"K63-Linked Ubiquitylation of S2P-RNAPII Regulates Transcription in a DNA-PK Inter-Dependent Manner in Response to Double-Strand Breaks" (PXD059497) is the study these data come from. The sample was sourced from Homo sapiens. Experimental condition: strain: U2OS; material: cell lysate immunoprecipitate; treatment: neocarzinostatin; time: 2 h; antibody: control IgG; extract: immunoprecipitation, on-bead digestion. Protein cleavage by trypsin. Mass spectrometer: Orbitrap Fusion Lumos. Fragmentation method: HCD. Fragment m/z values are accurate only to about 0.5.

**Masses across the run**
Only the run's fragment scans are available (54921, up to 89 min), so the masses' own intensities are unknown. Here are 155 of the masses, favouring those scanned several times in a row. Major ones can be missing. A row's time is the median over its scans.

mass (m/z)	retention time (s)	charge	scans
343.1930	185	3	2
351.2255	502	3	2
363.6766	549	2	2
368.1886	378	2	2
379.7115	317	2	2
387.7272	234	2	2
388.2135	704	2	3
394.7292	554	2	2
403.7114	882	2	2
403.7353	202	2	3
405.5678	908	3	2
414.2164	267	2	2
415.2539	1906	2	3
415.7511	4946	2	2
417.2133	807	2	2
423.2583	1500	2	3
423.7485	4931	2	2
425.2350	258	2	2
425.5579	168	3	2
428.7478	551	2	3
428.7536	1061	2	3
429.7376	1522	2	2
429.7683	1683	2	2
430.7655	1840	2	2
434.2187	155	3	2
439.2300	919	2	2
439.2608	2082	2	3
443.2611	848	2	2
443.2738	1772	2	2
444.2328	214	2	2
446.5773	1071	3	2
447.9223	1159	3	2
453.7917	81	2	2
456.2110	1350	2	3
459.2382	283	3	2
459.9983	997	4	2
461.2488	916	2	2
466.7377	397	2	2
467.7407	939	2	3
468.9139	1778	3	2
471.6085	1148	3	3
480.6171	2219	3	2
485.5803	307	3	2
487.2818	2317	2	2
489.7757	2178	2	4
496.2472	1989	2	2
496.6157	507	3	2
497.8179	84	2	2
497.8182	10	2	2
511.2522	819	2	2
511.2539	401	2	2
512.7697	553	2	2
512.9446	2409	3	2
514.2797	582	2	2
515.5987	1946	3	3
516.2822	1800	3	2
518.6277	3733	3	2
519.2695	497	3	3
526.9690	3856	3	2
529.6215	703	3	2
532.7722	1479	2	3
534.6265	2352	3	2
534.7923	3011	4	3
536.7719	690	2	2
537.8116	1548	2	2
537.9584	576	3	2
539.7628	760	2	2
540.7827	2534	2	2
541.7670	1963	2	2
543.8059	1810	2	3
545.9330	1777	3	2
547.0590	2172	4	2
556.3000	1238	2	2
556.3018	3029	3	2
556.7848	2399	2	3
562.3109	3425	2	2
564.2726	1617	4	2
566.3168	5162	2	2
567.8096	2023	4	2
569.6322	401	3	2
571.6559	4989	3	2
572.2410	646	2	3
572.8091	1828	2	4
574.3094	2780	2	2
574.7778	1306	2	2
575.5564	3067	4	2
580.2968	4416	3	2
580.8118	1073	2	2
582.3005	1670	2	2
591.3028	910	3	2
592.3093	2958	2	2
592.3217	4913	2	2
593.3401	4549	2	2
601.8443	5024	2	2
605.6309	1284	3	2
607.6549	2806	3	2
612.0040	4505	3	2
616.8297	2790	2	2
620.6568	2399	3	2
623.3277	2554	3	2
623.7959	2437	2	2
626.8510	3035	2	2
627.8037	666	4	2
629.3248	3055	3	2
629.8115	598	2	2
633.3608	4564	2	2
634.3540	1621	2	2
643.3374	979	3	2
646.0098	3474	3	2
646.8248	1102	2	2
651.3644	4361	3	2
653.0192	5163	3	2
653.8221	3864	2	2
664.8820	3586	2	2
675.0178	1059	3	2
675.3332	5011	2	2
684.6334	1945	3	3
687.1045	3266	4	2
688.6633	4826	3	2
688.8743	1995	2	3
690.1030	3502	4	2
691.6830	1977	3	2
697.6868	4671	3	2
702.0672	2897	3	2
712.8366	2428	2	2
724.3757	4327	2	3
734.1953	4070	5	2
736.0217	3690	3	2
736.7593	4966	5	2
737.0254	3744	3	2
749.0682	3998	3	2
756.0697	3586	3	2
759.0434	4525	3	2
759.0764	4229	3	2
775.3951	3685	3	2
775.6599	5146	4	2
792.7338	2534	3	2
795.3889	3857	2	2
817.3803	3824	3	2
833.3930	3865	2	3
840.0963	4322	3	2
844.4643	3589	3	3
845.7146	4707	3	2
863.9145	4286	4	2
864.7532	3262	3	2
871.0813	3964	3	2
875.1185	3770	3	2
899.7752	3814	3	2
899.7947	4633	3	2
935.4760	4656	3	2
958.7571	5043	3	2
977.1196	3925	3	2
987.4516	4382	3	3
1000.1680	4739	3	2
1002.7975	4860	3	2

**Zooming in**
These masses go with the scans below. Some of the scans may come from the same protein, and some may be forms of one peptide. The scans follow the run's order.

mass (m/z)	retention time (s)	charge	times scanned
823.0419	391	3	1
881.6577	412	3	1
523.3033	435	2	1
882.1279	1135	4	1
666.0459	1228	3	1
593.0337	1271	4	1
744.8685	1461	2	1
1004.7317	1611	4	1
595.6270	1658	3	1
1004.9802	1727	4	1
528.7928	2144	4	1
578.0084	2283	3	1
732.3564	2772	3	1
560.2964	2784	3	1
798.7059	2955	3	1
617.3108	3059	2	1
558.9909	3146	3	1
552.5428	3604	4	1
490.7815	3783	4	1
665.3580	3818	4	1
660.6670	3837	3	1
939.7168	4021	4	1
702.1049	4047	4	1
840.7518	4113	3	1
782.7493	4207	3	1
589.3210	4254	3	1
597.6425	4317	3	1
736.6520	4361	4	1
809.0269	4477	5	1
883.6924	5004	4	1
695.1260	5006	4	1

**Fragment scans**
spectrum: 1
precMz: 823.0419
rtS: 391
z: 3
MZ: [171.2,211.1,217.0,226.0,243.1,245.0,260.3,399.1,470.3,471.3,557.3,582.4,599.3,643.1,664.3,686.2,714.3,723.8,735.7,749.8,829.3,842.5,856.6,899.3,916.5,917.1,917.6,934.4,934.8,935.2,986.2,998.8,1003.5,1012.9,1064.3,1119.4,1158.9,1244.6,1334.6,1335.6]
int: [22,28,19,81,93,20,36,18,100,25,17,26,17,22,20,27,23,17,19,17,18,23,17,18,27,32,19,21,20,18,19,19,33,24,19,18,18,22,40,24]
Peak assignments:
| m/z | ion |
|---|---|
| 260.3 | y(2) +IK |
| 470.3 | y(4) +PL |
| 599.3 | y(5) +E |
| 714.3 | y(6) +D |
| 829.3 | y(7) +D |
| 1334.6 | y(12) |
| 243.1 | b(2) +NQ |
| 934.4 | b(17) 2+ |
| 998.8 | b(18) 2+ +E |
| 582.4 | y(5)-NH3 |
| 226.0 | b(2)-NH3 |
| 916.5 | y(8) or b(8) |
| 1003.5 | y(9) or b(9) |
| 471.3 | y(4) iso1 |
| 1335.6 | y(12) iso1 |
Putative peptide: NQNSSKKESESEDSSDDEPLIK via the M+1 peak
Estimated probability: 90%
Source protein: Protein DEK (DEK, P35659)

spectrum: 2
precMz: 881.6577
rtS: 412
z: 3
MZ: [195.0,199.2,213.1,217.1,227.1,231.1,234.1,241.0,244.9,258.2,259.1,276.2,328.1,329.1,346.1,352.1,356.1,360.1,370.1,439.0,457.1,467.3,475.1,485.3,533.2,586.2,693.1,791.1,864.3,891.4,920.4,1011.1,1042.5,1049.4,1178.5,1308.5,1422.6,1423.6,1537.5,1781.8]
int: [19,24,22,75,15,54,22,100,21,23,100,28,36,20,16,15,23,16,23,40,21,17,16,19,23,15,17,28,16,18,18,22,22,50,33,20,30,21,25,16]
Peak assignments:
| m/z | ion |
|---|---|
| 276.2 | y(2) +EK |
| 533.2 | y(4) +EK |
| 920.4 | y(7) +EEE |
| 1049.4 | y(8) +E |
| 1178.5 | y(9) +E |
| 1422.6 | y(11) +DE |
| 1537.5 | y(12) +D |
| 1781.8 | y(14) +DE |
| 891.4 | y(14) 2+ |
| 259.1 | b(2) +EE |
| 346.1 | b(3) +S |
| 475.1 | b(4) +E |
| 241.0 | b(2)-H2O |
| 328.1 | b(3)-H2O |
| 457.1 | b(4)-H2O |
| 586.2 | b(5)-H2O |
| 231.1 | a(2) |
| 258.2 | y(2)-H2O or y(4)-H2O 2+ |
| 1423.6 | y(11) iso1 |
Putative peptide: EESEEEEDEDDEEEEEEEKEK
Estimated probability: 99%
Source protein: Protein DEK (DEK, P35659)

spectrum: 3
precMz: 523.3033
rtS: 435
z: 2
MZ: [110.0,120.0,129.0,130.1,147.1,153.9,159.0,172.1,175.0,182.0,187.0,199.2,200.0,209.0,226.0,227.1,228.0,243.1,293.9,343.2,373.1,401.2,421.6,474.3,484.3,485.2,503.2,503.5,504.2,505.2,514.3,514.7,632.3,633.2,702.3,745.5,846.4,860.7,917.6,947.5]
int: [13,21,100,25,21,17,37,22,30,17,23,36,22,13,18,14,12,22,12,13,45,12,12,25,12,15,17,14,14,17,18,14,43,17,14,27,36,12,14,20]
Peak assignments:
| m/z | ion |
|---|---|
| 175.0 | y(1) +R |
| 503.2 | y(4) +SLK |
| 632.3 | y(5) +E |
| 745.5 | y(6) +I |
| 373.1 | y(6) 2+ |
| 846.4 | y(7) +T |
| 200.0 | b(2) +QA |
| 182.0 | b(2)-H2O |
| 172.1 | a(2) |
| 514.3 | parent-H2O 2+ |
| 633.2 | y(5) iso1 |
Putative peptide: QATIESLKR
Estimated probability: 99%
Source protein: Transcription elongation factor A N-terminal and central domain-containing protein 2 (TCEANC2, Q96MN5)

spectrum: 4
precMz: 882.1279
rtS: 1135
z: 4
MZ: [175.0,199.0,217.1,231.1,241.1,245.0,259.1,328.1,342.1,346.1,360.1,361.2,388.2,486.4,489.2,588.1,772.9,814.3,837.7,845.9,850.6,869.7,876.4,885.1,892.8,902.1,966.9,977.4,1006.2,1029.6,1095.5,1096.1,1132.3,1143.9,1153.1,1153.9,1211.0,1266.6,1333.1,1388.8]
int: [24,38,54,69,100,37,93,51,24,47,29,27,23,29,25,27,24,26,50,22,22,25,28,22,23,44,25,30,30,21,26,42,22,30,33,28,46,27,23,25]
Relative to scan 2, this peptide measures about 882.53 Da heavier. The peaks in common include that scan's b(2) and b(3). Shifted by that mass, divided by the ion's charge: that scan's y(14) 2+ to 1333.1 (y(22) 2+ here).
Peak assignments:
| m/z | ion |
|---|---|
| 175.0 | y(1) +R |
| 360.1 | y(3) +GK |
| 489.2 | y(4) +E |
| 245.0 | y(4) 2+ |
| 588.1 | y(5) +V |
| 814.3 | y(7) +LI |
| 1029.6 | y(9) +KS |
| 772.9 | y(13) 2+ |
| 837.7 | y(14) 2+ +E |
| 902.1 | y(15) 2+ +E |
| 966.9 | y(16) 2+ +E |
| 1095.5 | y(18) 2+ +EE |
| 1153.1 | y(19) 2+ +D |
| 1211.0 | y(20) 2+ +D |
| 850.6 | y(21) 3+ +E |
| 1333.1 | y(22) 2+ +D |
| 259.1 | b(2) +EE |
| 346.1 | b(3) +S |
| 977.4 | b(8) |
| 342.1 | y(3)-H2O |
| 241.1 | b(2)-H2O |
| 328.1 | b(3)-H2O |
| 231.1 | a(2) |
Putative peptide: EESEEEEDEDDEEEEEEEKEKSLIVEGKR
Estimated probability: 99%
Source protein: Protein DEK (DEK, P35659)

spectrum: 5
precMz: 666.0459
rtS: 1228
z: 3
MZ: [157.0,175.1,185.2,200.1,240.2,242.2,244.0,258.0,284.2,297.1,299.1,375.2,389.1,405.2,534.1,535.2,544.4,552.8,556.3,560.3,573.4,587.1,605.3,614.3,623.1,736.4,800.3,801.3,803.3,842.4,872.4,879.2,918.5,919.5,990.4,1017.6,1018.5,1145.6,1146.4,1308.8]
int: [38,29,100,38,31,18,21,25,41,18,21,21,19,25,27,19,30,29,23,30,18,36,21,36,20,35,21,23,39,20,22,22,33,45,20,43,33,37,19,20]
Peak assignments:
| m/z | ion |
|---|---|
| 175.1 | y(1) +R |
| 375.2 | y(3) +IS |
| 560.3 | y(5) +GK |
| 803.3 | y(7) +EN |
| 918.5 | y(8) +D |
| 1017.6 | y(9) +V |
| 1145.6 | y(10) +K |
| 573.4 | y(10) 2+ |
| 1308.8 | y(11) +Y |
| 736.4 | y(12) 2+ +Y |
| 800.3 | y(13) 2+ +K |
| 534.1 | y(13) 3+ |
| 185.2 | b(2) +LA |
| 284.2 | b(3) +V |
| 244.0 | y(2)-H2O |
| 157.0 | a(2) or y(1)-H2O |
| 1018.5 | y(9) iso1 |
| 1146.4 | y(10) iso1 |
Putative peptide: LAVLKYYKVDENGKISR
Estimated probability: 99%
Source protein: Ubiquitin-ribosomal protein eS31 fusion protein (RPS27A, P62979)

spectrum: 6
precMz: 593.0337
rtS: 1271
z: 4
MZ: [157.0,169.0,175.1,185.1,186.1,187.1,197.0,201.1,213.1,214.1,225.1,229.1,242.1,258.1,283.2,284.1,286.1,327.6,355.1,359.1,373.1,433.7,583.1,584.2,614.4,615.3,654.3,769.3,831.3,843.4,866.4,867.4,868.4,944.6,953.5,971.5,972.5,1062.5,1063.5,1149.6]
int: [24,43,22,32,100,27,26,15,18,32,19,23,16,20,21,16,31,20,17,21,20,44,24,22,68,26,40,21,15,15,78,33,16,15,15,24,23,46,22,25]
Peak assignments:
| m/z | ion |
|---|---|
| 175.1 | y(1) +R |
| 359.1 | y(3) +SP |
| 654.3 | y(6) +ASH |
| 327.6 | y(6) 2+ |
| 769.3 | y(7) +D |
| 866.4 | y(8) +P |
| 433.7 | y(8) 2+ |
| 1062.5 | y(10) +PV |
| 1149.6 | y(11) +S |
| 229.1 | b(2) +MP |
| 286.1 | b(3) +G |
| 201.1 | a(2) |
| 258.1 | a(3) |
| 583.1 | y(5) or b(6)-H2O |
| 867.4 | y(8) iso1 |
| 1063.5 | y(10) iso1 |
Putative peptide: MPGMSPANPSLHSPVPDASHSPR
Estimated probability: 90%
Source protein: Mediator of RNA polymerase II transcription subunit 14 (MED14, O60244)

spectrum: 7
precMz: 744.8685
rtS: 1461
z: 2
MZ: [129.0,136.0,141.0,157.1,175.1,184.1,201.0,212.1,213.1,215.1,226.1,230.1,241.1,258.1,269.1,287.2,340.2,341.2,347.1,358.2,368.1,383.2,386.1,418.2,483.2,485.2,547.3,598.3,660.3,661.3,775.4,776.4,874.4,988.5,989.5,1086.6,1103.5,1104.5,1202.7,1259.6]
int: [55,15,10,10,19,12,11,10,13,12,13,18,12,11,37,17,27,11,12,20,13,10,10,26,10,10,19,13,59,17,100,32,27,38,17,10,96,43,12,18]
Peak assignments:
| m/z | ion |
|---|---|
| 175.1 | y(1) +R |
| 347.1 | y(3) +AT |
| 418.2 | y(4) +A |
| 547.3 | y(5) +E |
| 660.3 | y(6) +L |
| 775.4 | y(7) +D |
| 874.4 | y(8) +V |
| 988.5 | y(9) +N |
| 1103.5 | y(10) +D |
| 1202.7 | y(11) +V |
| 1259.6 | y(12) +G |
| 129.0 | b(2) +AG |
| 230.1 | b(3) +T |
| 287.2 | b(4) +G |
| 386.1 | b(5) +V |
| 157.1 | y(1)-H2O |
| 258.1 | y(2)-H2O |
| 212.1 | b(3)-H2O |
| 213.1 | b(3)-NH3 |
| 269.1 | b(4)-H2O |
| 368.1 | b(5)-H2O |
| 483.2 | b(6)-H2O |
| 598.3 | b(7)-NH3 |
| 358.2 | a(5) |
| 661.3 | y(6) iso1 |
| 776.4 | y(7) iso1 |
| 989.5 | y(9) iso1 |
| 1104.5 | y(10) iso1 |
Putative peptide: AGTGVDNVDLEAATR
Estimated probability: 99%
Source protein: D-3-phosphoglycerate dehydrogenase (PHGDH, O43175)

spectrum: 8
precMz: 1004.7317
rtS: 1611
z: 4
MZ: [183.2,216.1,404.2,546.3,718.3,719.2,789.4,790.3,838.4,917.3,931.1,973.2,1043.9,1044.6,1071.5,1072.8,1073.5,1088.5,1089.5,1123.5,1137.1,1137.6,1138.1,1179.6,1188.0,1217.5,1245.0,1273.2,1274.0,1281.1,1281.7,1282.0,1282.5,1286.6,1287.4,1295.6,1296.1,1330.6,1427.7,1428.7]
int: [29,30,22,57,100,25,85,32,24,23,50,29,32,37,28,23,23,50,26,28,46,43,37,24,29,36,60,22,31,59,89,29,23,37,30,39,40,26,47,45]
Peak assignments:
| m/z | ion |
|---|---|
| 404.2 | y(4) |
| 718.3 | y(8) |
| 789.4 | y(9) +A |
| 917.3 | y(10) +Q |
| 1088.5 | y(12) +GN |
| 1217.5 | y(13) +E |
| 1330.6 | y(14) +I |
| 1427.7 | y(15) +P |
| 1044.6 | b(8) |
| 838.4 | b(14) 2+ |
| 1043.9 | b(18) 2+ |
| 1072.8 | b(19) 2+ +G |
| 1137.1 | b(20) 2+ +E |
| 1188.0 | b(21) 2+ +T |
| 1245.0 | b(22) 2+ +N |
| 1071.5 | y(12)-NH3 |
| 546.3 | y(6) or b(4) |
| 719.2 | y(8) iso1 |
| 790.3 | y(9) iso1 |
| 1089.5 | y(12) iso1 |
| 1428.7 | y(15) iso1 |
Putative peptide: FREIQQELSSGRNEGQLNGETNTPIEGNQAGDAAASAR
Estimated probability: 90%
Source protein: Protein SON (SON, P18583)

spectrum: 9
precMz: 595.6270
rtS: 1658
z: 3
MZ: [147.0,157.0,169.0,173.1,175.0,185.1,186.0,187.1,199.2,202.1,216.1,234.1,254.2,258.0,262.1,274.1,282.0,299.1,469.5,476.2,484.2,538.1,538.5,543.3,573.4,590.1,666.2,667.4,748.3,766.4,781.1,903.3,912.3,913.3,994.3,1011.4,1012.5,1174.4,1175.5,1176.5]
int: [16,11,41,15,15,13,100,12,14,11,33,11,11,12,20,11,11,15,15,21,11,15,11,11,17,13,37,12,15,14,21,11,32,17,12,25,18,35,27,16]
Peak assignments:
| m/z | ion |
|---|---|
| 175.0 | y(1) +R |
| 262.1 | y(2) +S |
| 538.1 | y(4) +EF |
| 666.2 | y(5) +Q |
| 912.3 | y(7) +MD |
| 1011.4 | y(8) +V |
| 1174.4 | y(9) +Y |
| 186.0 | b(2) +GQ |
| 299.1 | b(3) +I |
| 157.0 | y(1)-H2O |
| 994.3 | y(8)-NH3 |
| 169.0 | b(2)-NH3 |
| 282.0 | b(3)-NH3 |
| 913.3 | y(7) iso1 |
| 1012.5 | y(8) iso1 |
| 1175.5 | y(9) iso1 |
Putative peptide: GQIPSKYVMDQEFSR
Estimated probability: 99%
Source protein: Disks large homolog 5 (DLG5, Q8TDM6)

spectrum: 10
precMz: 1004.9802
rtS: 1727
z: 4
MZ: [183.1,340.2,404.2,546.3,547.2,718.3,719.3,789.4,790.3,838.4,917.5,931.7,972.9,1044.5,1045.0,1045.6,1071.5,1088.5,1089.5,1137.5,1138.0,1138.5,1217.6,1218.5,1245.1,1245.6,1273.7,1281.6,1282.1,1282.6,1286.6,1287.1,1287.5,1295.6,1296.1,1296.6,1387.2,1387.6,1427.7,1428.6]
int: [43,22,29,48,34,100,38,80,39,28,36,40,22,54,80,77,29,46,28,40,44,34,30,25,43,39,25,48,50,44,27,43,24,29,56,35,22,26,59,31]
Peak assignments:
| m/z | ion |
|---|---|
| 404.2 | y(4) |
| 718.3 | y(8) |
| 789.4 | y(9) +A |
| 917.5 | y(10) +Q |
| 1088.5 | y(12) +GN |
| 1217.6 | y(13) +E |
| 1427.7 | y(15) +PI |
| 838.4 | b(14) 2+ |
| 1045.0 | b(18) 2+ |
| 1138.0 | b(20) 2+ +GE |
| 1245.1 | b(22) 2+ +TN |
| 1296.1 | b(23) 2+ +T |
| 1281.6 | b(37) 3+ |
| 1071.5 | y(12)-NH3 |
| 1286.6 | b(23)-H2O 2+ |
| 546.3 | y(6) or b(4) |
| 719.3 | y(8) iso1 |
| 790.3 | y(9) iso1 |
| 1089.5 | y(12) iso1 |
| 1428.6 | y(15) iso1 |
Putative peptide: FREIQQELSSGRNEGQLN(+0.98)GETNTPIEGNQAGDAAASAR
Estimated probability: 35%
Other contenders: FREIQQELSSGRN(+0.98)EGQLNGETNTPIEGNQAGDAAASAR [20%]; FREIQ(+0.98)QELSSGRNEGQLNGETNTPIEGNQAGDAAASAR [5%]; FREIQQ(+0.98)ELSSGRNEGQLNGETNTPIEGNQAGDAAASAR [5%]; none of these [35%]
Too few site-determining ions to place the modification firmly.
Source protein: Protein SON (SON, P18583), if the peptide is right

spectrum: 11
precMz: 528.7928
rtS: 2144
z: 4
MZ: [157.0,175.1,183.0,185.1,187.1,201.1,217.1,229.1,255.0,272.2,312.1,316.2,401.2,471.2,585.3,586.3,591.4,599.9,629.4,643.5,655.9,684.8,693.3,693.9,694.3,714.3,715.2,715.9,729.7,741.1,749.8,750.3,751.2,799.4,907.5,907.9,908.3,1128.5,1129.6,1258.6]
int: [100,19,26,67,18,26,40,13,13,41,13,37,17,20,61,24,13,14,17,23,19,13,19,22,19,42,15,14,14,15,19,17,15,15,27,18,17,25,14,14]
Peak assignments: no ion series assigned
Putative peptide: no confident match

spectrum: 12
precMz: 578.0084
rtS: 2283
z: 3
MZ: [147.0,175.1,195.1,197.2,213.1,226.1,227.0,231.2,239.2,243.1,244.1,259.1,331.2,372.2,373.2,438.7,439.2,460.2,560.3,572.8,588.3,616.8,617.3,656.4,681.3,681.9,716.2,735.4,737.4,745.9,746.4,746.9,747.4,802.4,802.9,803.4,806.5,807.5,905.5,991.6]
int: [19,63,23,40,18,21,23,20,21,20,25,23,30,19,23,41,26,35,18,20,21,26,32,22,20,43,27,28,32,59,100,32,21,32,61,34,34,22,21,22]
Peak assignments:
| m/z | ion |
|---|---|
| 175.1 | y(1) +R |
| 331.2 | y(2) +R |
| 438.7 | y(7) 2+ |
| 991.6 | y(8) +D |
| 560.3 | y(9) 2+ +K |
| 617.3 | y(10) 2+ +I |
| 681.3 | y(11) 2+ +E |
| 746.4 | y(12) 2+ +E |
| 802.9 | y(13) 2+ +I |
| 373.2 | b(9) 3+ |
Putative peptide: KIEEIKDFLLTARR
Estimated probability: 99%
Source protein: Large ribosomal subunit protein eL38 (RPL38, P63173)

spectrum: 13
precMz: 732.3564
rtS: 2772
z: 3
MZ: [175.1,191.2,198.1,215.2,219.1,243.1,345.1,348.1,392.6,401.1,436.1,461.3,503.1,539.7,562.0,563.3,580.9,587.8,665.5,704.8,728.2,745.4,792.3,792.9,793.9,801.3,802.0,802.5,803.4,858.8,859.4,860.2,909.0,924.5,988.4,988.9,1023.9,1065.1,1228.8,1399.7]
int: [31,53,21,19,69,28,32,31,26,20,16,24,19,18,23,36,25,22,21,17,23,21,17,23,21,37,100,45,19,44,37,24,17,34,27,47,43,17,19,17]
Peak assignments:
| m/z | ion |
|---|---|
| 175.1 | y(1) +R |
| 345.1 | y(3) +AV |
| 563.3 | y(5) +FA |
| 704.8 | y(12) 2+ |
| 801.3 | y(14) 2+ +PP |
| 858.8 | y(15) 2+ +N |
| 988.9 | y(17) 2+ +EM |
| 1023.9 | y(18) 2+ +A |
| 219.1 | b(2) +FA |
| 348.1 | b(3) +E |
| 792.3 | y(14)-H2O 2+ |
| 191.2 | a(2) |
Putative peptide: FAEMNPPRQGEC(+57.02)TIFAAVR via the M+1 peak
Estimated probability: 98%
Source protein: Mediator of RNA polymerase II transcription subunit 14 (MED14, O60244)

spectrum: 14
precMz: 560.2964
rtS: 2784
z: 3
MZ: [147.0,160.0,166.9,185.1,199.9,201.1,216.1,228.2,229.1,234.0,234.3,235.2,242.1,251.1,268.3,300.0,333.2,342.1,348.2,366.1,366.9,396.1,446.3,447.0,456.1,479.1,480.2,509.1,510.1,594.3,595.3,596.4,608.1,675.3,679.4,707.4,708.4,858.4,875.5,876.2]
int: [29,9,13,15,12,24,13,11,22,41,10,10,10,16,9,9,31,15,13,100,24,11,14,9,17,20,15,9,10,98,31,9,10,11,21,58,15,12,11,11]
Peak assignments:
| m/z | ion |
|---|---|
| 147.0 | y(1) +K |
| 234.0 | y(2) +S |
| 333.2 | y(3) +V |
| 875.5 | y(8) |
| 229.1 | b(2) +DI |
| 366.1 | b(3) +H |
| 479.1 | b(4) +L |
| 594.3 | b(5) +D |
| 707.4 | b(6) +L |
| 216.1 | y(2)-H2O |
| 348.2 | b(3)-H2O |
| 201.1 | a(2) |
| 679.4 | a(6) |
| 446.3 | y(4) or b(8) 2+ |
| 366.9 | b(3) iso1 |
| 595.3 | b(5) iso1 |
| 708.4 | b(6) iso1 |
Putative peptide: DIHLDLPSNNNLVSK
Estimated probability: 99%
Source protein: Protein SON (SON, P18583)

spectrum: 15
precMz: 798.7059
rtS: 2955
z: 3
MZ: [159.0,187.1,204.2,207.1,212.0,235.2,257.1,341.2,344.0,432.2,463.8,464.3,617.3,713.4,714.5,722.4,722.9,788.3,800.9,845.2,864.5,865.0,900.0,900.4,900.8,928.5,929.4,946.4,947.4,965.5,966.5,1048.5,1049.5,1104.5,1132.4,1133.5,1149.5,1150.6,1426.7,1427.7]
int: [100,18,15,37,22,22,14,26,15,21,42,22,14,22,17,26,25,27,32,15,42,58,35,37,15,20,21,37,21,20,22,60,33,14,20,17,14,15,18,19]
Peak assignments:
| m/z | ion |
|---|---|
| 204.2 | y(2) +GK |
| 432.2 | y(4) +VE |
| 1048.5 | y(9) |
| 1149.5 | y(10) +T |
| 788.3 | b(6) |
| 946.4 | b(8) +GT |
| 1132.4 | b(9) +W |
| 722.4 | b(12) 2+ +LTP |
| 187.1 | y(2)-NH3 |
| 257.1 | b(2)-NH3 |
| 928.5 | b(8)-H2O |
| 929.4 | b(8)-NH3 |
| 713.4 | b(12)-H2O 2+ |
| 1104.5 | a(9) |
| 159.0 | W immonium |
| 947.4 | b(8) iso1 |
| 1049.5 | y(9) iso1 |
| 1133.5 | b(9) iso1 |
Putative peptide: C(+57.02)IRNEDGTWLTPNEFEVEGK
Estimated probability: 90%
Source protein: Sp110 nuclear body protein (SP110, Q9HB58)

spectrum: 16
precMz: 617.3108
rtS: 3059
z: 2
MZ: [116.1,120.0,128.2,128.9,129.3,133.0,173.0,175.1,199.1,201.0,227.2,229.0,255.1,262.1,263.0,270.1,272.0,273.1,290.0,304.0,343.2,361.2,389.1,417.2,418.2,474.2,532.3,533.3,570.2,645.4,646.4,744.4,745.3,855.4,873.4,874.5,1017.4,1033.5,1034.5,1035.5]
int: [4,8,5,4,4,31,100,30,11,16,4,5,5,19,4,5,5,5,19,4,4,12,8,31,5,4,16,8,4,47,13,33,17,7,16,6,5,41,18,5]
Peak assignments:
| m/z | ion |
|---|---|
| 175.1 | y(1) +R |
| 304.0 | y(2) +E |
| 417.2 | y(3) +L |
| 532.3 | y(4) +D |
| 645.4 | y(5) +L |
| 744.4 | y(6) +V |
| 873.4 | y(7) +E |
| 1033.5 | y(8) +C(+57.02) |
| 201.0 | b(2) +SI |
| 361.2 | b(3) +C(+57.02) |
| 855.4 | y(7)-H2O |
| 343.2 | b(3)-H2O |
| 173.0 | a(2) |
| 418.2 | y(3) iso1 |
| 533.3 | y(4) iso1 |
| 646.4 | y(5) iso1 |
| 745.3 | y(6) iso1 |
| 874.5 | y(7) iso1 |
| 1034.5 | y(8) iso1 |
Putative peptide: SIC(+57.02)EVLDLER
Estimated probability: 99%
Source protein: Protein DEK (DEK, P35659)

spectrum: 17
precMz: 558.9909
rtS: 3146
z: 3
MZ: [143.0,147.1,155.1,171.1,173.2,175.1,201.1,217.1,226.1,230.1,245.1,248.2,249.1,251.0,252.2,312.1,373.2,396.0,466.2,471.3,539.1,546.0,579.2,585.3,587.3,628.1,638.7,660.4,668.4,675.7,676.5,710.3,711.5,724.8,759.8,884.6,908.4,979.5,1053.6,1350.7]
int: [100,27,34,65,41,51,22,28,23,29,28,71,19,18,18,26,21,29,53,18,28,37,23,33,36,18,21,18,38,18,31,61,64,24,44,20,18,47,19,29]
Peak assignments:
| m/z | ion |
|---|---|
| 147.1 | y(1) +K |
| 248.2 | y(2) +T |
| 466.2 | y(4) +AF |
| 579.2 | y(5) +I |
| 1350.7 | y(12) |
| 675.7 | y(12) 2+ |
| 724.8 | y(13) 2+ +P |
| 171.1 | b(2) +VA |
| 230.1 | y(2)-H2O |
| 143.0 | a(2) |
Putative peptide: VAGPPFKANTLIAFTK
Estimated probability: 90%
Source protein: Mediator of RNA polymerase II transcription subunit 14 (MED14, O60244)

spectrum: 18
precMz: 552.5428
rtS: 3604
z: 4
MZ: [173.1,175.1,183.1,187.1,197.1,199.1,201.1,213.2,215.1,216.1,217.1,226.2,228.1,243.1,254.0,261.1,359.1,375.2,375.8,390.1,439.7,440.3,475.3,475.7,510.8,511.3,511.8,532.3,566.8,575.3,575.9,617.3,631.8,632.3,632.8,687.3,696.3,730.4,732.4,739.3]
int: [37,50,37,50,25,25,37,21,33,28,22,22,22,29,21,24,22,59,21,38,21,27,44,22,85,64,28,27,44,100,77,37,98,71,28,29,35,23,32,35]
Peak assignments:
| m/z | ion |
|---|---|
| 175.1 | y(1) +R |
| 439.7 | y(7) 2+ |
| 510.8 | y(9) 2+ +AA |
| 575.3 | y(10) 2+ +E |
| 631.8 | y(11) 2+ +L |
| 696.3 | y(12) 2+ +Q |
| 739.3 | y(13) 2+ +S |
| 228.1 | b(2) +VK |
| 359.1 | b(3) +M |
| 617.3 | b(5) +EE |
| 730.4 | b(6) +I |
| 532.3 | y(4)-NH3 |
Putative peptide: VKMEEISQLEAAESIAFRR
Estimated probability: 99%
Source protein: Unconventional myosin-IXb (MYO9B, Q13459)

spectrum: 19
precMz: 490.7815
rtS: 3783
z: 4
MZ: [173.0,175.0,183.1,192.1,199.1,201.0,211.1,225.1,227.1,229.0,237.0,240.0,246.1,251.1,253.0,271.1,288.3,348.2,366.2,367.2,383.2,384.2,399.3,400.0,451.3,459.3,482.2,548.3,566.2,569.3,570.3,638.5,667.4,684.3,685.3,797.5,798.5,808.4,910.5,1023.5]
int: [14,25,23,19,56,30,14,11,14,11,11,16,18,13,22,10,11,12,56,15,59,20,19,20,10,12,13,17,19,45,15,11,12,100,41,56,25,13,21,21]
Peak assignments:
| m/z | ion |
|---|---|
| 175.0 | y(1) +R |
| 246.1 | y(2) +A |
| 383.2 | y(3) +H |
| 192.1 | y(3) 2+ |
| 482.2 | y(4) +V |
| 569.3 | y(5) +S |
| 684.3 | y(6) +D |
| 399.3 | y(7) 2+ +I |
| 910.5 | y(8) +L |
| 1023.5 | y(9) +L |
| 229.0 | b(2) +ID |
| 366.2 | b(3) +H |
| 240.0 | b(4) 2+ +L |
| 566.2 | b(5) +S |
| 808.4 | b(7) +IE |
| 638.5 | b(11) 2+ |
| 211.1 | b(2)-H2O |
| 348.2 | b(3)-H2O |
| 548.3 | b(5)-H2O |
| 201.0 | a(2) |
| 797.5 | y(14) 2+ or y(7) |
| 367.2 | b(3) iso1 |
| 384.2 | y(3) iso1 |
| 570.3 | y(5) iso1 |
| 685.3 | y(6) iso1 |
Putative peptide: IDHLSIEKLLIDSVHAR via the M+1 peak
Estimated probability: 99%
Source protein: Mediator of RNA polymerase II transcription subunit 14 (MED14, O60244)

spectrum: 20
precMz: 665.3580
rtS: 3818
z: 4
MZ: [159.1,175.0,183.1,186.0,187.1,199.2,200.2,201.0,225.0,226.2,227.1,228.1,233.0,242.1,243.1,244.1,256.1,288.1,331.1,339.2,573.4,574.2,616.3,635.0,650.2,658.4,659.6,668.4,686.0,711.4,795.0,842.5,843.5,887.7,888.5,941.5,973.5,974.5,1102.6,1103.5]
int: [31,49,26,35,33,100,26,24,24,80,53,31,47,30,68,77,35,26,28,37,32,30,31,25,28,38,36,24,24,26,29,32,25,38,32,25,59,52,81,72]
Peak assignments:
| m/z | ion |
|---|---|
| 244.1 | y(2) +PK |
| 331.1 | y(3) +S |
| 573.4 | y(5) +NK |
| 842.5 | y(8) +GVL |
| 616.3 | y(11) 2+ +PYE |
| 243.1 | b(2) +QN |
| 668.4 | y(6)-H2O |
| 225.0 | b(2)-H2O |
| 226.2 | y(2)-H2O or b(2)-NH3 |
| 159.1 | W immonium |
Putative peptide: QNAPWPLKLGFSSPYEGVLNKSPK via the M+1 peak
Estimated probability: 90%
Source protein: Unconventional myosin-IXb (MYO9B, Q13459)

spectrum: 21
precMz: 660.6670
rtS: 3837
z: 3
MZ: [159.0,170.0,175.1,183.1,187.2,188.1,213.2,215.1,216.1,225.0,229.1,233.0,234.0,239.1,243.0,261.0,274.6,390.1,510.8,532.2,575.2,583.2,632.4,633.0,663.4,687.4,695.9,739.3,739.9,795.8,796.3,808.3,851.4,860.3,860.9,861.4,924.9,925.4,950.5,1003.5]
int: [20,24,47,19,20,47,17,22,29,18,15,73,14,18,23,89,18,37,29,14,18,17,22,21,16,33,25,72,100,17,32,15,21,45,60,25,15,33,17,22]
Relative to scan 18, the neutral mass is about 227.16 Da lighter. Recurring here: scan 18's y(1), y(9) 2+, y(10) 2+ and y(12) 2+. Shifted by that mass: scan 18's b(5) to 390.1 (b(3) here).
Peak assignments:
| m/z | ion |
|---|---|
| 175.1 | y(1) +R |
| 510.8 | y(9) 2+ |
| 575.2 | y(10) 2+ +E |
| 695.9 | y(12) 2+ +QL |
| 739.9 | y(13) 2+ +S |
| 796.3 | y(14) 2+ +I |
| 860.9 | y(15) 2+ +E |
| 925.4 | y(16) 2+ +E |
| 261.0 | b(2) +ME |
| 390.1 | b(3) +E |
| 532.2 | y(4)-NH3 |
| 851.4 | y(15)-H2O 2+ |
| 243.0 | b(2)-H2O |
| 233.0 | a(2) |
| 1003.5 | y(9)-NH3 or a(9) |
Putative peptide: MEEISQLEAAESIAFRR
Estimated probability: 99%
Source protein: Unconventional myosin-IXb (MYO9B, Q13459)

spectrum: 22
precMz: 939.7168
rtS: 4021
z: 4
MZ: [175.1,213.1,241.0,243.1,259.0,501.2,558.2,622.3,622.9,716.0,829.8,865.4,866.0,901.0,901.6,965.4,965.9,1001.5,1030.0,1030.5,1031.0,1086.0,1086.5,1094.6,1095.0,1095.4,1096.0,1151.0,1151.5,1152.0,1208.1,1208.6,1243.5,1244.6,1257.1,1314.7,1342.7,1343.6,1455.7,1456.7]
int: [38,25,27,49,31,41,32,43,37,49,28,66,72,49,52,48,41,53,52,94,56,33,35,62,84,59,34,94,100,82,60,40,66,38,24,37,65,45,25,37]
Peak assignments:
| m/z | ion |
|---|---|
| 175.1 | y(1) +R |
| 829.8 | y(14) 2+ |
| 901.0 | y(16) 2+ +AA |
| 965.4 | y(17) 2+ +E |
| 1030.5 | y(18) 2+ +E |
| 1095.0 | y(19) 2+ +E |
| 1151.5 | y(20) 2+ +L |
| 1208.1 | y(21) 2+ +L |
| 1257.1 | y(22) 2+ +V |
| 1001.5 | b(8) |
| 501.2 | b(8) 2+ |
| 558.2 | b(9) 2+ +L |
| 1243.5 | b(10) +E |
| 622.3 | b(10) 2+ |
| 1342.7 | b(11) +V |
| 1455.7 | b(12) +L |
| 241.0 | b(2)-NH3 |
| 1244.6 | b(10) iso1 |
| 1343.6 | b(11) iso1 |
Putative peptide: TRDIQEEELEVLLEEEAAGGDEDREKEILIER
Estimated probability: 90%
Source protein: Unconventional myosin-IXb (MYO9B, Q13459)

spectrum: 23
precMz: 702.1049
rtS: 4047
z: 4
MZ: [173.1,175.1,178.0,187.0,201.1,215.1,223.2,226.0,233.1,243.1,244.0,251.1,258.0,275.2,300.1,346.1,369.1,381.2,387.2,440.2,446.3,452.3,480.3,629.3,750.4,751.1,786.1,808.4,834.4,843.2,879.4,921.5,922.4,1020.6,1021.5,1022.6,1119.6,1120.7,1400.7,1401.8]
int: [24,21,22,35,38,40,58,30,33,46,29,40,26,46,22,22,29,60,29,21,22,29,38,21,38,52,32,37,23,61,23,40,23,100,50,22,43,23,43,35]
Peak assignments:
| m/z | ion |
|---|---|
| 275.2 | y(2) +KK |
| 808.4 | y(7) |
| 921.5 | y(8) +L |
| 1020.6 | y(9) +V |
| 1119.6 | y(10) +V |
| 1400.7 | y(13) +SGH |
| 786.1 | y(15) 2+ +AV |
| 843.2 | y(16) 2+ +N |
| 251.1 | b(2) +YS |
| 879.4 | b(8) |
| 440.2 | b(8) 2+ |
| 233.1 | b(2)-H2O |
| 346.1 | b(3)-H2O |
| 223.2 | a(2) |
| 750.4 | y(14) 2+ or b(7) |
| 834.4 | y(16)-NH3 2+ or y(16)-H2O 2+ |
| 922.4 | y(8) iso1 |
| 1021.5 | y(9) iso1 |
| 1120.7 | y(10) iso1 |
| 1401.8 | y(13) iso1 |
Putative peptide: YSLEGAEELENAVSGHVVLEATTMKK
Estimated probability: 90%
Source protein: Unconventional myosin-IXb (MYO9B, Q13459)

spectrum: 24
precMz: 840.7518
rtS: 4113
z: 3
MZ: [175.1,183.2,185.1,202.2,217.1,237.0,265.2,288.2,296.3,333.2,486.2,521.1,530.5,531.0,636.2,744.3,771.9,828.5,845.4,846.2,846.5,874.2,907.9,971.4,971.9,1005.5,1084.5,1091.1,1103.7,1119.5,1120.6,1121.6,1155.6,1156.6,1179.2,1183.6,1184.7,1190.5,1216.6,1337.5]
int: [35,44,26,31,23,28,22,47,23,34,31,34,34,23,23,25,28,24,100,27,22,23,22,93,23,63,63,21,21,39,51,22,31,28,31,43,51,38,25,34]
Peak assignments:
| m/z | ion |
|---|---|
| 175.1 | y(1) +R |
| 521.1 | y(5) |
| 845.4 | y(8) +PLN |
| 1005.5 | y(9) +C(+57.02) |
| 1119.5 | y(10) +N |
| 1190.5 | y(11) +A |
| 1337.5 | y(12) +F |
| 486.2 | b(4) |
| 971.4 | b(8) |
| 1084.5 | b(9) +L |
| 1183.6 | b(10) +V |
| 828.5 | y(8)-NH3 |
| 1155.6 | a(10) |
| 846.2 | y(8) iso1 |
Putative peptide: NNRTWVAELVFANC(+57.02)PLNGTSTR
Estimated probability: 90%
Source protein: Mediator of RNA polymerase II transcription subunit 14 (MED14, O60244)

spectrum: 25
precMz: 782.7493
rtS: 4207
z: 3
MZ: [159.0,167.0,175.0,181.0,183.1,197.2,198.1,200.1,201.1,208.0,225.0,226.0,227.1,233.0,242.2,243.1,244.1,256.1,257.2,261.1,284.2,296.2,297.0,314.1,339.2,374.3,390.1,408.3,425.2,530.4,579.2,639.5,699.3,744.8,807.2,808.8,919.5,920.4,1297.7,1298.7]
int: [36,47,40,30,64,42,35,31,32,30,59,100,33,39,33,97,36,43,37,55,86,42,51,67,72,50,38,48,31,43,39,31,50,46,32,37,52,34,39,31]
Peak assignments:
| m/z | ion |
|---|---|
| 261.1 | y(2) +NK |
| 374.3 | y(3) +L |
| 530.4 | y(5) +GV |
| 919.5 | y(8) +PYE |
| 1297.7 | y(12) |
| 314.1 | b(3) +QNA |
| 296.2 | b(3)-H2O |
| 579.2 | b(5)-H2O |
| 243.1 | b(2) or y(2)-H2O |
| 159.0 | W immonium |
| 920.4 | y(8) iso1 |
| 1298.7 | y(12) iso1 |
Putative peptide: QNAPWPLKLGFSSPYEGVLNK via the M+1 peak
Estimated probability: 90%
Source protein: Unconventional myosin-IXb (MYO9B, Q13459)

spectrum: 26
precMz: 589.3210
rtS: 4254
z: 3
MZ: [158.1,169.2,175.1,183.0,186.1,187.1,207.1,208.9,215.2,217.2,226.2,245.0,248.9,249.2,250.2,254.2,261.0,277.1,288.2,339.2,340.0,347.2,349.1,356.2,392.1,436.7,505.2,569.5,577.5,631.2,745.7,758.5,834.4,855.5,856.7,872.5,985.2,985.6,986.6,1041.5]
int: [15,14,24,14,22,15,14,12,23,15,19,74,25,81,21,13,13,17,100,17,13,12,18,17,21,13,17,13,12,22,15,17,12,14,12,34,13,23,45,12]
Peak assignments:
| m/z | ion |
|---|---|
| 175.1 | y(1) +R |
| 288.2 | y(2) +L |
| 758.5 | y(6) |
| 872.5 | y(7) +N |
| 436.7 | y(7) 2+ |
| 985.6 | y(8) +L |
| 745.7 | y(12) 2+ |
| 277.1 | b(2) +YL |
| 392.1 | b(3) +D |
| 505.2 | b(8) 2+ |
| 158.1 | y(1)-NH3 |
| 249.2 | a(2) |
Putative peptide: YLDEFLLNKINDLR
Estimated probability: 99%
Source protein: Unconventional myosin-IXb (MYO9B, Q13459)

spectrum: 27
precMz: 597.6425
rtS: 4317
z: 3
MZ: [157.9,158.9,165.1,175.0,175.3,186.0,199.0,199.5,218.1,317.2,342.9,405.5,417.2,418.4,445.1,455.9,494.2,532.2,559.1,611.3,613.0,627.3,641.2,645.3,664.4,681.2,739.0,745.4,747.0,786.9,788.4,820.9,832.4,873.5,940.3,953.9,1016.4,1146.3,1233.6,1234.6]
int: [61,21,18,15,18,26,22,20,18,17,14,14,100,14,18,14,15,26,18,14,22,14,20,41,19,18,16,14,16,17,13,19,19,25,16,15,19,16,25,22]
Against scan 16, this peptide measures about 557.30 Da heavier. Shared peaks include scan 16's y(1), y(3), y(4) and y(7).
Peak assignments:
| m/z | ion |
|---|---|
| 175.0 | y(1) +R |
| 417.2 | y(3) +LE |
| 532.2 | y(4) +D |
| 873.5 | y(7) +EVL |
| 1233.6 | y(10) +SIC(+57.02) |
| 681.2 | y(11) 2+ +K |
| 186.0 | b(2) +NA |
| 317.2 | b(3) +M |
| 1016.4 | y(8)-NH3 |
| 157.9 | a(2) |
| 627.3 | b(6)-H2O or y(5)-H2O |
| 645.3 | y(5) or b(6) |
| 1234.6 | y(10) iso1 |
Putative peptide: NAMLKSIC(+57.02)EVLDLER
Estimated probability: 99%
Source protein: Protein DEK (DEK, P35659)

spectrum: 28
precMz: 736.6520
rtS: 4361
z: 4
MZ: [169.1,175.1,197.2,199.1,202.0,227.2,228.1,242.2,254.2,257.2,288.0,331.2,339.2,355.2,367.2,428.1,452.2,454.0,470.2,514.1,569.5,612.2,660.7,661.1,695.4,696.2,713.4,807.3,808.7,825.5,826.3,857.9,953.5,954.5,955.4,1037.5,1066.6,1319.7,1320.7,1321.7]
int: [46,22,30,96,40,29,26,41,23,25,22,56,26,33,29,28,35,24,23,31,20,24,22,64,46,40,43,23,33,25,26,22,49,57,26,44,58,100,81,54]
Peak assignments:
| m/z | ion |
|---|---|
| 331.2 | y(3) +ALK |
| 953.5 | y(8) |
| 1066.6 | y(9) +I |
| 1319.7 | y(12) +PGV |
| 660.7 | y(12) 2+ |
| 825.5 | y(15) 2+ +SNE |
| 227.2 | b(2) +II |
| 355.2 | b(3) +Q |
| 713.4 | b(6) +QET |
| 826.3 | b(7) +L |
| 954.5 | b(8) +Q |
| 242.2 | y(2)-H2O |
| 695.4 | b(6)-H2O |
| 199.1 | a(2) |
| 612.2 | b(5) or y(11) 2+ |
| 955.4 | b(8) iso1 |
| 1320.7 | y(12) iso1 |
Putative peptide: IIQQETLQLINSNEPGVIMFKTDALK
Estimated probability: 90%
Source protein: Mediator of RNA polymerase II transcription subunit 14 (MED14, O60244)

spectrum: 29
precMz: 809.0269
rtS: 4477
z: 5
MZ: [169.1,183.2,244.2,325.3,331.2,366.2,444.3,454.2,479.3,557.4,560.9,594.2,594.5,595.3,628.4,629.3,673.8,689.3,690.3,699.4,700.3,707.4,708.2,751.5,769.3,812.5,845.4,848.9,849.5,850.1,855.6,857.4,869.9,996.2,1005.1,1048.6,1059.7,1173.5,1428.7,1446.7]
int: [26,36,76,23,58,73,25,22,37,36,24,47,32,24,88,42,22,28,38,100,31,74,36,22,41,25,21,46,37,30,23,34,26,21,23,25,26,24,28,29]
Relative to scan 14, the neutral mass is about 2362.23 Da heavier. The peaks in common include scan 14's b(3), b(4), b(5) and b(6).
Peak assignments:
| m/z | ion |
|---|---|
| 244.2 | y(2) +PK |
| 331.2 | y(3) +S |
| 444.3 | y(4) +L |
| 557.4 | y(5) +L |
| 628.4 | y(6) +A |
| 699.4 | y(7) +A |
| 812.5 | y(8) +L |
| 848.9 | y(16) 2+ |
| 366.2 | b(3) +DIH |
| 479.3 | b(4) +L |
| 594.2 | b(5) +D |
| 707.4 | b(6) +L |
| 673.8 | b(12) 2+ |
| 1173.5 | b(21) 2+ |
| 689.3 | b(6)-H2O |
| 1428.7 | b(13)-NH3 |
| 629.3 | y(6) iso1 |
| 700.3 | y(7) iso1 |
| 708.2 | b(6) iso1 |
Putative peptide: DIHLDLPSNNNLVSKDTEEPLPVKESDQTLAALLSPK
Estimated probability: 90%
Source protein: Protein SON (SON, P18583)

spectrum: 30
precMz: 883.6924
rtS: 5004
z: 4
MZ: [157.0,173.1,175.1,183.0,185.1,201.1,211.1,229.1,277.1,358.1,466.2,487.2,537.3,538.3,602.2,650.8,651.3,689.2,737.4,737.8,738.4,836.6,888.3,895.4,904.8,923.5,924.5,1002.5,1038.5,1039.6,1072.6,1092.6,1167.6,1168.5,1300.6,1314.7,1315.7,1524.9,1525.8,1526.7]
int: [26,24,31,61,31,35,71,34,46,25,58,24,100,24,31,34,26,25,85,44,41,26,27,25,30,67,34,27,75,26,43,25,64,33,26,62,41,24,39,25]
Peak assignments:
| m/z | ion |
|---|---|
| 175.1 | y(1) +R |
| 466.2 | y(3) +YQ |
| 537.3 | y(4) +A |
| 737.4 | y(6) +SL |
| 836.6 | y(7) +V |
| 923.5 | y(8) +S |
| 1038.5 | y(9) +D |
| 1167.6 | y(10) +E |
| 1314.7 | y(11) +F |
| 888.3 | b(9) |
| 1072.6 | b(11) +LA |
| 1300.6 | b(13) +LD |
| 650.8 | b(13) 2+ |
| 904.8 | b(18) 2+ |
| 895.4 | b(18)-H2O 2+ |
| 1524.9 | y(13) or b(30)-H2O 2+ |
| 538.3 | y(4) iso1 |
| 924.5 | y(8) iso1 |
| 1039.6 | y(9) iso1 |
| 1168.5 | y(10) iso1 |
| 1315.7 | y(11) iso1 |
Putative peptide: SGSKDGKDLLALDAFSSDSIPLFEDSVSLAYQR
Estimated probability: 90%
Source protein: Disks large homolog 5 (DLG5, Q8TDM6)

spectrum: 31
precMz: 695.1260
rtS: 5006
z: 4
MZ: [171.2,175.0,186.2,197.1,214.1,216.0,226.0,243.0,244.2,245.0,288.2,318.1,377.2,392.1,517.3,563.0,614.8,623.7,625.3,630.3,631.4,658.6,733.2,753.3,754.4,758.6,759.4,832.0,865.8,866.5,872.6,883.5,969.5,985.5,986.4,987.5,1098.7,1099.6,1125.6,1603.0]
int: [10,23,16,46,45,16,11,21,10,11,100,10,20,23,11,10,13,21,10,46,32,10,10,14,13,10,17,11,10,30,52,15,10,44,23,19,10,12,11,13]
Relative to scan 26, the neutral mass is about 1011.53 Da heavier. The peaks in common include that scan's y(1), y(2), y(7) and y(8).
Peak assignments:
| m/z | ion |
|---|---|
| 175.0 | y(1) +R |
| 288.2 | y(2) +L |
| 517.3 | y(4) +ND |
| 630.3 | y(5) +I |
| 872.6 | y(7) +NK |
| 985.5 | y(8) +L |
| 1098.7 | y(9) +L |
| 1603.0 | y(13) |
| 883.5 | y(14) 2+ +Y |
| 1125.6 | y(18) 2+ |
| 625.3 | b(6)-NH3 |
| 753.3 | b(7)-H2O |
| 866.5 | b(8)-H2O |
| 214.1 | a(2) |
| 758.6 | y(6) or b(13)-NH3 2+ |
| 986.4 | y(8) iso1 |
Putative peptide: QITNANELKYLDEFLLNKINDLR
Estimated probability: 99%
Source protein: Unconventional myosin-IXb (MYO9B, Q13459)

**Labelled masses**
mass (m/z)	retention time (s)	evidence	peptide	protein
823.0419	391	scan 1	NQNSSKKESESEDSSDDEPLIK via the M+1 peak	DEK
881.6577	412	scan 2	EESEEEEDEDDEEEEEEEKEK	DEK
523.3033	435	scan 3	QATIESLKR	TCEANC2
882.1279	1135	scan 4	EESEEEEDEDDEEEEEEEKEKSLIVEGKR	DEK
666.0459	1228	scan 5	LAVLKYYKVDENGKISR	RPS27A
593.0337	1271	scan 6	MPGMSPANPSLHSPVPDASHSPR	MED14
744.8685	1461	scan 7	AGTGVDNVDLEAATR	PHGDH
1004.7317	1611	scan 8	FREIQQELSSGRNEGQLNGETNTPIEGNQAGDAAASAR	SON
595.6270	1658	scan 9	GQIPSKYVMDQEFSR	DLG5
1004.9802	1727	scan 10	FREIQQELSSGRNEGQLN(+0.98)GETNTPIEGNQAGDAAASAR (only a guess)	SON, if the peptide is right
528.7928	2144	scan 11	not assigned	-
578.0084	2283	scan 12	KIEEIKDFLLTARR	RPL38
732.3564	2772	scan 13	FAEMNPPRQGEC(+57.02)TIFAAVR via the M+1 peak	MED14
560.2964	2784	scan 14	DIHLDLPSNNNLVSK	SON
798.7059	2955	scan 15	C(+57.02)IRNEDGTWLTPNEFEVEGK	SP110
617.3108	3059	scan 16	SIC(+57.02)EVLDLER	DEK
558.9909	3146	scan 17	VAGPPFKANTLIAFTK	MED14
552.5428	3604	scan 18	VKMEEISQLEAAESIAFRR	MYO9B
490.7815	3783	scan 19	IDHLSIEKLLIDSVHAR via the M+1 peak	MED14
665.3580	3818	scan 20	QNAPWPLKLGFSSPYEGVLNKSPK via the M+1 peak	MYO9B
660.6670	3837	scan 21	MEEISQLEAAESIAFRR	MYO9B
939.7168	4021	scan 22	TRDIQEEELEVLLEEEAAGGDEDREKEILIER	MYO9B
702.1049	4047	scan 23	YSLEGAEELENAVSGHVVLEATTMKK	MYO9B
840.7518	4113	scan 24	NNRTWVAELVFANC(+57.02)PLNGTSTR	MED14
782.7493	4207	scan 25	QNAPWPLKLGFSSPYEGVLNK via the M+1 peak	MYO9B
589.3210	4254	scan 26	YLDEFLLNKINDLR	MYO9B
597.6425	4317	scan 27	NAMLKSIC(+57.02)EVLDLER	DEK
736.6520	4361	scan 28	IIQQETLQLINSNEPGVIMFKTDALK	MED14
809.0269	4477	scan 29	DIHLDLPSNNNLVSKDTEEPLPVKESDQTLAALLSPK	SON
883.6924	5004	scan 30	SGSKDGKDLLALDAFSSDSIPLFEDSVSLAYQR	DLG5
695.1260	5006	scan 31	QITNANELKYLDEFLLNKINDLR	MYO9B

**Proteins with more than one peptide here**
- Scans 1, 2, 4, 16 and 27: 5 peptides of Protein DEK (DEK, P35659). These scans cover residues 30-58, 154-168 and 293-314 of its 375 residues.
- Scans 6, 13, 17, 19, 24 and 28: 6 peptides of Mediator of RNA polymerase II transcription subunit 14 (MED14, O60244). These scans cover residues 392-408, 716-737, 1124-1146, 1223-1248, 1289-1304 and 1422-1440 of its 1454 residues.
- Scans 8, 14 and 29: 3 peptides of Protein SON (SON, P18583). These scans cover residues 17-54 and 1663-1699 of its 2426 residues. Scan 10 may belong here too.
- Scans 9 and 30: 2 peptides of Disks large homolog 5 (DLG5, Q8TDM6). These scans cover residues 1649-1663 and 1698-1730 of its 1919 residues.
- Scans 18, 20, 21, 22, 23, 25, 26 and 31: 8 peptides of Unconventional myosin-IXb (MYO9B, Q13459). These scans cover residues 1429-1454, 1504-1526, 1890-1908 and 1914-1969 of its 2157 residues.